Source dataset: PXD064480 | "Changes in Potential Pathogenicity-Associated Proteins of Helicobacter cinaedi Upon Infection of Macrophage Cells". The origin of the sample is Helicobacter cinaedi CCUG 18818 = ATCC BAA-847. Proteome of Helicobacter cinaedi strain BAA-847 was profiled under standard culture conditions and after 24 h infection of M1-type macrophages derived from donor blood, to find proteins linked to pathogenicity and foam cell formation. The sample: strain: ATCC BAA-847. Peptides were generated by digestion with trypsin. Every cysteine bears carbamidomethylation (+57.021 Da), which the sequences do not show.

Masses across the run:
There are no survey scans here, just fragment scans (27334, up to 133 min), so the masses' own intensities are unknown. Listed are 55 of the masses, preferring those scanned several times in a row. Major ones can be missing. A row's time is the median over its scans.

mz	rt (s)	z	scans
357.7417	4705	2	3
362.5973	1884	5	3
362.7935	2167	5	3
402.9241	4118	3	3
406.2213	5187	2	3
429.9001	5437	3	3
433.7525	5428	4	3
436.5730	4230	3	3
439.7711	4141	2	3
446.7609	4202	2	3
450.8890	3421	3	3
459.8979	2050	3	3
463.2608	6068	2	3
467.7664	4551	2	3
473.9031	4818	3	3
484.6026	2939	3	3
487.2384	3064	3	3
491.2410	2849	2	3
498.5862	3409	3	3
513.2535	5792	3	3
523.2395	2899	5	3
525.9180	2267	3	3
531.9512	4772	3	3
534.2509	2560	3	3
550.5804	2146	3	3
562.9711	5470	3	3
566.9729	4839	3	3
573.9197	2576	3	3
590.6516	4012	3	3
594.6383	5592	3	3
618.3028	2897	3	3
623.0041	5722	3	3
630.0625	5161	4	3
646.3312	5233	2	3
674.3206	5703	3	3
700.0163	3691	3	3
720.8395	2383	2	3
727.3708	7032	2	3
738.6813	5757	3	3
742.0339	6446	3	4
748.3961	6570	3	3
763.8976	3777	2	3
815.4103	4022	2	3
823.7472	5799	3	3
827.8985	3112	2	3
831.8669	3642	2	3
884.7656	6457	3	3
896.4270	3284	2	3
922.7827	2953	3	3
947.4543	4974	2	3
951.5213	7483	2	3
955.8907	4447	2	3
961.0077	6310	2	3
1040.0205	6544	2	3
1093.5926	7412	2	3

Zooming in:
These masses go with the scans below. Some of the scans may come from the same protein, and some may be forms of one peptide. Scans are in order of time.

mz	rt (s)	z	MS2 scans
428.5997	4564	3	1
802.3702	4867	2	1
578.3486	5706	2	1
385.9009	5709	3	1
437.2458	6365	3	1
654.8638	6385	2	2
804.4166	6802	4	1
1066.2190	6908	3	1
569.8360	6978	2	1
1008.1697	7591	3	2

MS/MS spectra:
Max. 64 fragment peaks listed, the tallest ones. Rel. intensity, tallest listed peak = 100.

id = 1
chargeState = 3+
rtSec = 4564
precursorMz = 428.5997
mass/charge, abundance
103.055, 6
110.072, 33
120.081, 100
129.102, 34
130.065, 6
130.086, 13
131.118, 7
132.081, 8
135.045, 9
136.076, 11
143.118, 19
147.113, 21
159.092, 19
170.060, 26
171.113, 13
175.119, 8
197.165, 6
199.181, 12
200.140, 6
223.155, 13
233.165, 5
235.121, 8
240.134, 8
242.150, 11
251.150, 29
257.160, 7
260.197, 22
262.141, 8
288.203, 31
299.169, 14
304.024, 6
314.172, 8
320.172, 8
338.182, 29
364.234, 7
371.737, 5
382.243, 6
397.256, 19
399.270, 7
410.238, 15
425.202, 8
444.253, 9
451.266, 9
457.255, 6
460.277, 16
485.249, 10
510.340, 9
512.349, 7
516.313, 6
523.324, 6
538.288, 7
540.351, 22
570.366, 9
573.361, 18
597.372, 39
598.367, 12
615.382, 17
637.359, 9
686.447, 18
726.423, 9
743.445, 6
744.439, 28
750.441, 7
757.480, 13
Putative peptide: KQGILFSLHLK
Assignment confidence: 99%
From: Isocitrate dehydrogenase [NADP] (HCBAA847_2314, A0AAI8MQD2)
Fragment assignments:
110.072 immonium H
120.081 b2-H2O++
129.102 y1-H2O
130.086 y1-NH3
147.113 y1
240.134 b2-NH3
257.160 b2
260.197 y2
299.169 int. QGI
320.172 int. SLH-H2O
338.182 int. SLH
364.234 int. LHL
397.256 y3
410.238 b4-NH3
451.266 int. SLHL
485.249 int. FSLH
510.340 y4
523.324 b5-NH3
540.351 b5
597.372 y5
726.423 y6-H2O
744.439 y6
Probably co-isolated: VAIIAELK (2+, m/z 428.78): b2 171.113, y4 460.277, y5 573.361, y6 686.447, y7 757.480

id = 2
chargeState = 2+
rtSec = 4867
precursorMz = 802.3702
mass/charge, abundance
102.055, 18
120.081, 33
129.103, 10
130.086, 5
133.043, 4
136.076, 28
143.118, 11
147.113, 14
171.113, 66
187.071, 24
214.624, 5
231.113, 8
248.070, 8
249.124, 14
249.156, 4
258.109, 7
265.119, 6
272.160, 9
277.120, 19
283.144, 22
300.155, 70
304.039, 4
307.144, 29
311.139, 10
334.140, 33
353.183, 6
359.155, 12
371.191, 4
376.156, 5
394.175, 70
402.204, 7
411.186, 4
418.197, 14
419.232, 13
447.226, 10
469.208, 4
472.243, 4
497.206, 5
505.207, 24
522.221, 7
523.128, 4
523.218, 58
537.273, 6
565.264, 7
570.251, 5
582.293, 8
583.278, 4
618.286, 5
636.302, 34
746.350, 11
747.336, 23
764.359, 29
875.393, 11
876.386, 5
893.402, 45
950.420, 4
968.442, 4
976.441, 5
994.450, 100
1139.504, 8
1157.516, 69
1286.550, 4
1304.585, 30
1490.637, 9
Putative peptide: LGEFYTEQIESCK
Assignment confidence: 99%
From: Isocitrate dehydrogenase [NADP] (HCBAA847_2314, A0AAI8MQD2)
Fragment assignments:
102.055 immonium E
120.081 immonium F
129.103 y1-H2O
130.086 y1-NH3
133.043 immonium C(cam)
136.076 immonium Y
143.118 a2
147.113 y1
171.113 b2
187.071 int. GE
248.070 int. SC
249.124 int. EF-CO
258.109 int. EQ
265.119 int. YT
272.160 a3
277.120 int. EF
283.144 int. FY-CO
300.155 b3
307.144 y2
311.139 int. FY
334.140 int. GEF
353.183 int. EQI-H2O
359.155 int. TEQ
371.191 int. EQI
394.175 y3
419.232 a4
447.226 b4
472.243 int. TEQI
497.206 int. GEFY
505.207 y4-H2O
522.221 int. YTEQ
523.218 y4
570.251 y9-H2O++
618.286 y5-H2O
636.302 y5
746.350 y6-H2O
747.336 y6-NH3
764.359 y6
875.393 y7-H2O
893.402 y7
950.420 b8-H2O
968.442 b8
976.441 y8-H2O
994.450 y8
1139.504 y9-H2O
1157.516 y9
1304.585 y10
1490.637 y12

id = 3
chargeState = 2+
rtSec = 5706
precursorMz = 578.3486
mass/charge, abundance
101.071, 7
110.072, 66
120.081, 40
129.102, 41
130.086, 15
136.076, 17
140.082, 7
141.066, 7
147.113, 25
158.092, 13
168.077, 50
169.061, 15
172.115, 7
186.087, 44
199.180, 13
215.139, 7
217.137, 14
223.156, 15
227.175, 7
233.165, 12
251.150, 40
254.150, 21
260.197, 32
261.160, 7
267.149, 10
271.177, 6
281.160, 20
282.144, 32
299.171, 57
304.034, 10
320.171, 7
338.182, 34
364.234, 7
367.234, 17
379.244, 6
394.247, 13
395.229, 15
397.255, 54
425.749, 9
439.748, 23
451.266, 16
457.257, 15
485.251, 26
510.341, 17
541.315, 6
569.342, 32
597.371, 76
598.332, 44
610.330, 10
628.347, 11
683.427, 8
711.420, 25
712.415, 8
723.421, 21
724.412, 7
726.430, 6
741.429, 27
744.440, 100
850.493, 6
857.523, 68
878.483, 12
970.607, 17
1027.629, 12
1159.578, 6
Against scan 1, the neutral mass is about 128.09 Da lighter. Recurring here: that scan's y1, y2, y3, y4, y5 and y6.
Putative peptide: QGILFSLHLK
Assignment confidence: 99%
From: Isocitrate dehydrogenase [NADP] (HCBAA847_2314, A0AAI8MQD2)
Fragment assignments:
101.071 a1
110.072 immonium H
120.081 immonium F
129.102 y1-H2O
130.086 y1-NH3
147.113 y1
158.092 a2
168.077 b2-H2O
169.061 b2-NH3
186.087 b2
199.180 int. IL-CO
223.156 int. LH-CO
227.175 int. IL
233.165 int. LF-CO
251.150 int. LH
260.197 y2
261.160 int. LF
271.177 a3
281.160 b3-H2O
282.144 b3-NH3
299.171 b3
320.171 int. SLH-H2O
338.182 int. SLH
364.234 int. LHL
379.244 y3-H2O
394.247 b4-H2O
395.229 b4-NH3
397.255 y3
439.748 b8-H2O++
451.266 int. SLHL
485.251 int. FSLH
510.341 y4
541.315 b5-H2O
569.342 parent-H2O++
597.371 y5
628.347 b6-H2O
726.430 y6-H2O
741.429 b7-H2O
744.440 y6
857.523 y7
878.483 b8-H2O
970.607 y8
1027.629 y9

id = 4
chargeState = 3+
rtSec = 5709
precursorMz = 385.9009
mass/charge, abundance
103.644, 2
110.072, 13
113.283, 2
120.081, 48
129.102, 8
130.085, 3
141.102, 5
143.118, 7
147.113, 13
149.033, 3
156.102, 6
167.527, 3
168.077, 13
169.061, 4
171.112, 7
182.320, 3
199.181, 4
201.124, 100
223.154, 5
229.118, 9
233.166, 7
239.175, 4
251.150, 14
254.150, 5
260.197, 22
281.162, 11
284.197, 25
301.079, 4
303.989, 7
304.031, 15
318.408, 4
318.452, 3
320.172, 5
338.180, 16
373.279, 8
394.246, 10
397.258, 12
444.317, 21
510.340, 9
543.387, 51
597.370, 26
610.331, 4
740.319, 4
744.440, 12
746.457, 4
Same neutral mass as scan 3, at another charge and at about the same time. The peaks in common include that scan's y1, y2, y3, y4, y5 and y6.
Putative peptide: QGILFSLHLK
Assignment confidence: 99%
From: Isocitrate dehydrogenase [NADP] (HCBAA847_2314, A0AAI8MQD2)
Fragment assignments:
110.072 immonium H
120.081 immonium F
129.102 y1-H2O
130.085 y1-NH3
147.113 y1
168.077 b2-H2O
169.061 b2-NH3
260.197 y2
281.162 b3-H2O
284.197 int. GIL
320.172 int. SLH-H2O
338.180 int. SLH
394.246 b4-H2O
397.258 y3
510.340 y4
597.370 y5
744.440 y6

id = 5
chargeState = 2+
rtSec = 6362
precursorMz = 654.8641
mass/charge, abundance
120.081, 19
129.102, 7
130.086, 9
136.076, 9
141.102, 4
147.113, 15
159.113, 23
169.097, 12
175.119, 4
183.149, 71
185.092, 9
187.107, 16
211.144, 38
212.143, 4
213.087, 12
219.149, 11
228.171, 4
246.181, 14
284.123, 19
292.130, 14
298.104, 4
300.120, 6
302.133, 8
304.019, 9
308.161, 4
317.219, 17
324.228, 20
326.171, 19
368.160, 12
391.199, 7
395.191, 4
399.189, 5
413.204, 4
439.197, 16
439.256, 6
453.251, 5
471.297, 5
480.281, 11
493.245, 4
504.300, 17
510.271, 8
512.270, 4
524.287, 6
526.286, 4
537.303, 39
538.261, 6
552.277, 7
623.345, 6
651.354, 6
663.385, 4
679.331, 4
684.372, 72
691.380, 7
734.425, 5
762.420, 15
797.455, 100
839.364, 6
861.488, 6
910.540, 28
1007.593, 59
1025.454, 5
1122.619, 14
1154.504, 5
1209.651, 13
Putative peptide: VSDPILFGYAVK
Assignment confidence: 99%
From: Isocitrate dehydrogenase [NADP] (HCBAA847_2314, A0AAI8MQD2)
Fragment assignments:
120.081 immonium F
129.102 y1-H2O
130.086 y1-NH3
136.076 immonium Y
147.113 y1
159.113 a2
169.097 b2-H2O
183.149 int. PI-CO
185.092 int. DP-CO
187.107 b2
211.144 int. PI
213.087 int. DP
228.171 y2-H2O
246.181 y2
284.123 b3-H2O
292.130 int. GYA
300.120 int. SDP
302.133 b3
317.219 y3
324.228 int. PIL
326.171 int. DPI
368.160 int. FGY
391.199 int. GYAV
399.189 b4
413.204 int. SDPI
439.197 int. FGYA
439.256 int. DPIL
471.297 int. PILF
480.281 y4
504.300 y9++
512.270 b5
537.303 y5
684.372 y6
691.380 int. PILFGY
797.455 y7
910.540 y8
1007.593 y9
1122.619 y10
1209.651 y11

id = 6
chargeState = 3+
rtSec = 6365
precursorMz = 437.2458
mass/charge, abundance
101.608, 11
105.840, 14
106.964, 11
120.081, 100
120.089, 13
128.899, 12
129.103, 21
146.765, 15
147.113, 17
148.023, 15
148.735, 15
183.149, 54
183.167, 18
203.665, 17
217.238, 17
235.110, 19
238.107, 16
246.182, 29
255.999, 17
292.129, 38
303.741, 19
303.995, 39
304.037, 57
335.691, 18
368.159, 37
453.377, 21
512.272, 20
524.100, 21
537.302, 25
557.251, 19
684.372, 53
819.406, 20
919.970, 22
Putative peptide: VSDPILFGYAVK via the M+1 peak
Assignment confidence: 90%
From: Isocitrate dehydrogenase [NADP] (HCBAA847_2314, A0AAI8MQD2)
Fragment assignments:
120.081 immonium F
129.103 y1-H2O
147.113 y1
246.182 y2
292.129 int. GYA
368.159 int. FGY
512.272 b5
537.302 y5
684.372 y6

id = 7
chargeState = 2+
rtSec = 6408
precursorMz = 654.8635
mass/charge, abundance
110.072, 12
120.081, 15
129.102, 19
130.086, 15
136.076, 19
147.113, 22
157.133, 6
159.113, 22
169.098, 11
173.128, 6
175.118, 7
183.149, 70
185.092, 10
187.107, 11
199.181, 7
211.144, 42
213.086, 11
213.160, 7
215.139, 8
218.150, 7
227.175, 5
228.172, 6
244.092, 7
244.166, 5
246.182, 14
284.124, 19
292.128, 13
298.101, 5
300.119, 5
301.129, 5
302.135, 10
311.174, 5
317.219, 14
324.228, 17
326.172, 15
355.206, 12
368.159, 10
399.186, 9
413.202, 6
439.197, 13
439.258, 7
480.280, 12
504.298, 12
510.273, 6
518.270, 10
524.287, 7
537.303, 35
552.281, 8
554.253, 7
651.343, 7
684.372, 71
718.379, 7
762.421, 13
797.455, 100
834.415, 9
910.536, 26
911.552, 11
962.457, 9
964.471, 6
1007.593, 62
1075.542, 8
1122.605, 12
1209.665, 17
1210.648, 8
The same precursor as scan 5. Shared peaks include scan 5's y5, y6, y7, y8, y9, y9++, y10 and y11.
Putative peptide: VSDPILFGYAVK
Assignment confidence: 99%
From: Isocitrate dehydrogenase [NADP] (HCBAA847_2314, A0AAI8MQD2)
Fragment assignments:
120.081 immonium F
129.102 y1-H2O
130.086 y1-NH3
136.076 immonium Y
147.113 y1
159.113 a2
169.098 b2-H2O
183.149 int. PI-CO
185.092 int. DP-CO
187.107 b2
199.181 int. IL-CO
211.144 int. PI
213.086 int. DP
227.175 int. IL
228.172 y2-H2O
246.182 y2
284.124 b3-H2O
292.128 int. GYA
300.119 int. SDP
302.135 b3
317.219 y3
324.228 int. PIL
326.172 int. DPI
368.159 int. FGY
399.186 b4
413.202 int. SDPI
439.197 int. FGYA
439.258 int. DPIL
480.280 y4
504.298 y9++
537.303 y5
684.372 y6
797.455 y7
910.536 y8
1007.593 y9
1122.605 y10
1209.665 y11
Probably co-isolated: QSIENLSLLEDSIYHAK (3+, m/z 654.01): y2 218.150, y3 355.206, y4 518.270, y8 962.457, y9 1075.542

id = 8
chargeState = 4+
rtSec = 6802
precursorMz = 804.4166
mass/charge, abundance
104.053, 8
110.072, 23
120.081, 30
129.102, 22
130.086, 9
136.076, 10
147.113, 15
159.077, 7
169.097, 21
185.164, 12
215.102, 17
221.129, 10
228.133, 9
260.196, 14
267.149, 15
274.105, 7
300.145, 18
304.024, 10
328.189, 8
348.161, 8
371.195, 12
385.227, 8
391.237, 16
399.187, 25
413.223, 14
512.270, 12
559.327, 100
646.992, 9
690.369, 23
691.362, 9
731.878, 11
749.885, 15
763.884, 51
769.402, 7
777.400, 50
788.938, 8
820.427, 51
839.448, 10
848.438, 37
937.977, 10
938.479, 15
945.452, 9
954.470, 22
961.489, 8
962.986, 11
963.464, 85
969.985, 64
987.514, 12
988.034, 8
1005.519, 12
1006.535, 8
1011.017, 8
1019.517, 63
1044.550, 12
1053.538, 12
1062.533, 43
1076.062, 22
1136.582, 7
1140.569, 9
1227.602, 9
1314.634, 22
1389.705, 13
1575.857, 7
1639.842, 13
Putative peptide: ISM[Oxidation]VNSDKGITNLHIPSDVIVDASMPAMLK via the M+2 peak
Assignment confidence: 99%
From: Isocitrate dehydrogenase [NADP] (HCBAA847_2314, A0AAI8MQD2)
Fragment assignments:
104.053 immonium M
110.072 immonium H
129.102 y1-H2O
130.086 y1-NH3
147.113 y1
159.077 int. AS
169.097 int. PA
215.102 int. DV
228.133 int. NL
260.196 y2
274.105 int. DAS
328.189 int. DVI
348.161 b3
391.237 y3
399.187 int. PSDV
413.223 int. PAML
512.270 int. PSDVI
559.327 y5
646.992 b18+++
690.369 y6
763.884 b14++
777.400 y7
820.427 b15++
848.438 y8
945.452 y9-H2O
963.464 y9
969.985 b18++
1019.517 b19++
1062.533 y10
1076.062 b20++
1389.705 b13
1575.857 b15-CH4SO
1639.842 b15

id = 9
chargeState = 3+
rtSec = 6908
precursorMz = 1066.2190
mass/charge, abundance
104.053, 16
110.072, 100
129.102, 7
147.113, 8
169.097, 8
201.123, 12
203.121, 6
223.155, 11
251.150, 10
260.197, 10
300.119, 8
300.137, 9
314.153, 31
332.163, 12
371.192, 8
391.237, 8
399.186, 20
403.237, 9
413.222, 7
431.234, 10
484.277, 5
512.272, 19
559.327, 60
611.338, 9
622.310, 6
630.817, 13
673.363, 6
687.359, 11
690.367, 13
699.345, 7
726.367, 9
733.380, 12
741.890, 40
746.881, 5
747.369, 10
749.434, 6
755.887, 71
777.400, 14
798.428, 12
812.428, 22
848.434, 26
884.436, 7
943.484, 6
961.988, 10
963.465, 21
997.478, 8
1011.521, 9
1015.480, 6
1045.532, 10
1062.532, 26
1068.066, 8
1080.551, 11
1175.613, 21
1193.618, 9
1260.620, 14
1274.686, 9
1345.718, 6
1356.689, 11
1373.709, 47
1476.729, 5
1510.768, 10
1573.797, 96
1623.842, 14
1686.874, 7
Putative peptide: ISMVNSDKGITNLHIPSDVIVDASMPAMLK
Assignment confidence: 99%
From: Isocitrate dehydrogenase [NADP] (HCBAA847_2314, A0AAI8MQD2)
Fragment assignments:
104.053 immonium M
110.072 immonium H
129.102 y1-H2O
147.113 y1
169.097 int. PA
201.123 b2
223.155 int. LH-CO
251.150 int. LH
260.197 y2
300.119 int. PSD
300.137 int. MPA
314.153 b3-H2O
332.163 b3
391.237 y3
399.186 int. PSDV
403.237 a4
413.222 b4-H2O
431.234 b4
512.272 int. PSDVI
559.327 y5
611.338 int. PSDVIV
630.817 b12++
687.359 b13++
690.367 y6
746.881 b14-H2O++
747.369 b14-NH3++
755.887 b14++
777.400 y7
812.428 b15++
848.434 y8
961.988 b18++
963.465 y9
1011.521 b19++
1045.532 b10
1062.532 y10
1068.066 b20++
1175.613 y11
1260.620 b12
1274.686 y12
1345.718 a13
1356.689 b13-NH3
1373.709 b13
1510.768 b14
1573.797 y15
1623.842 b15
1686.874 y16

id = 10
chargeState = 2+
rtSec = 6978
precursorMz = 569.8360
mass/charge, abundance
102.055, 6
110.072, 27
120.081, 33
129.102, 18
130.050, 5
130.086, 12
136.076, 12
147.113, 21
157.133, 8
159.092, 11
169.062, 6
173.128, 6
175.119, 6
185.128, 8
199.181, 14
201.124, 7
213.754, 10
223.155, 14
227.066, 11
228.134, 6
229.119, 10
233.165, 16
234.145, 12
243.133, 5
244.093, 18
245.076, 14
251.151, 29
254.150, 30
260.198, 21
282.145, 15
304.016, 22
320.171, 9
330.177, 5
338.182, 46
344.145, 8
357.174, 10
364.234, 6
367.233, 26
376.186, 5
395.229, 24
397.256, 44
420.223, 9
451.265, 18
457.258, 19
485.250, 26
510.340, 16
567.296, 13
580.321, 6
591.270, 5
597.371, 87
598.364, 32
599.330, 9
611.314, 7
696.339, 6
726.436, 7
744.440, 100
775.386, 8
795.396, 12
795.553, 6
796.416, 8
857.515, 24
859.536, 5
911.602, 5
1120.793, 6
Compared with scan 4, this peptide measures about 17.02 Da lighter. Recurring here: that scan's y1, y2, y3, y4, y5 and y6.
Putative peptide: [Gln->pyro-Glu]-QGILFSLHLK
Assignment confidence: 99%
From: Isocitrate dehydrogenase [NADP] (HCBAA847_2314, A0AAI8MQD2)
Fragment assignments:
110.072 immonium H
120.081 immonium F
129.102 y1-H2O
130.086 y1-NH3
147.113 y1
169.062 b2
173.128 int. SL-CO
201.124 int. SL
223.155 int. LH-CO
251.151 int. LH
254.150 a3
260.198 y2
282.145 b3
320.171 int. SLH-H2O
338.182 int. SLH
364.234 int. LHL
367.233 a4
395.229 b4
397.256 y3
451.265 int. SLHL
485.250 int. FSLH
510.340 y4
597.371 y5
611.314 b6-H2O
726.436 y6-H2O
744.440 y6

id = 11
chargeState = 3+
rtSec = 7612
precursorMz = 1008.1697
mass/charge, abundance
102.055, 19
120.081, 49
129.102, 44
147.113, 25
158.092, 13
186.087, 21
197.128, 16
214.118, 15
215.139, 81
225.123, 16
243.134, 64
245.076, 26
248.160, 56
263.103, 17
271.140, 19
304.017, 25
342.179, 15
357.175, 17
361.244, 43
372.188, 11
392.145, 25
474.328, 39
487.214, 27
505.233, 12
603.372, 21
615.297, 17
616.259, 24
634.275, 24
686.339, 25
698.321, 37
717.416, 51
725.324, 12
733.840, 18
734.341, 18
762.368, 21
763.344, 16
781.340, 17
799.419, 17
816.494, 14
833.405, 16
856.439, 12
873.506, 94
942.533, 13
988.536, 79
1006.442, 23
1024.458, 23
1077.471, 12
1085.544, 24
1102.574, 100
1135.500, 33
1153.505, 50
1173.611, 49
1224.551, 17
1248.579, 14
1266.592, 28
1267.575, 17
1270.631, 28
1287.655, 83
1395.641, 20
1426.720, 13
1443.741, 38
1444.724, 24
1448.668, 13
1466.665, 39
Putative peptide: ELFDEFKDELEALGVNANN[Deamidated]GVNELLTK
Assignment confidence: 99%
From: Isocitrate dehydrogenase [NADP] (HCBAA847_2314, A0AAI8MQD2)
Fragment assignments:
102.055 a1
120.081 immonium F
129.102 y1-H2O
147.113 y1
158.092 int. NA-CO
186.087 int. NA
214.118 int. VN
215.139 a2
225.123 b2-H2O
243.134 b2
245.076 int. DE
248.160 y2
263.103 int. FD
271.140 int. GVN
342.179 int. GVNA
357.175 int. NEL
361.244 y3
372.188 b3-H2O
392.145 int. FDE
474.328 y4
487.214 b4-H2O
505.233 b4
603.372 y5
616.259 b5-H2O
634.275 b5
698.321 b11++
717.416 y6
725.324 b12-NH3++
733.840 b12++
734.341 b12++ 13C
781.340 b6
873.506 y8
988.536 y9
1006.442 b8-H2O
1024.458 b8
1085.544 y10-NH3
1102.574 y10
1135.500 b9-H2O
1153.505 b9
1173.611 y11
1248.579 b10-H2O
1266.592 b10
1270.631 y12-NH3
1287.655 y12
1395.641 b11
1426.720 y14-NH3
1443.741 y14
1448.668 b12-H2O
1466.665 b12

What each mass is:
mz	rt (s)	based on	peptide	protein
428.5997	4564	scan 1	KQGILFSLHLK	Isocitrate dehydrogenase [NADP] (A0AAI8MQD2)
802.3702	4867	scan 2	LGEFYTEQIESCK	Isocitrate dehydrogenase [NADP] (A0AAI8MQD2)
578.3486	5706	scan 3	QGILFSLHLK	Isocitrate dehydrogenase [NADP] (A0AAI8MQD2)
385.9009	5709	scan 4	QGILFSLHLK	Isocitrate dehydrogenase [NADP] (A0AAI8MQD2)
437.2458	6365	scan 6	VSDPILFGYAVK via the M+1 peak	Isocitrate dehydrogenase [NADP] (A0AAI8MQD2)
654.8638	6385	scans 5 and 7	VSDPILFGYAVK	Isocitrate dehydrogenase [NADP] (A0AAI8MQD2)
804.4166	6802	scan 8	ISM[Oxidation]VNSDKGITNLHIPSDVIVDASMPAMLK via the M+2 peak	Isocitrate dehydrogenase [NADP] (A0AAI8MQD2)
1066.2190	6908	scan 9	ISMVNSDKGITNLHIPSDVIVDASMPAMLK	Isocitrate dehydrogenase [NADP] (A0AAI8MQD2)
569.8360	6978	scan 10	[Gln->pyro-Glu]-QGILFSLHLK	Isocitrate dehydrogenase [NADP] (A0AAI8MQD2)
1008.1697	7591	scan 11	ELFDEFKDELEALGVNANN[Deamidated]GVNELLTK	Isocitrate dehydrogenase [NADP] (A0AAI8MQD2)

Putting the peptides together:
- Scans 1, 2, 3, 4, 5, 6, 7, 8, 9, 10 and 11: 6 peptides of Isocitrate dehydrogenase [NADP] (HCBAA847_2314, A0AAI8MQD2). These scans cover residues 228-251, 257-268, 273-299 and 323-352 of its 734 residues.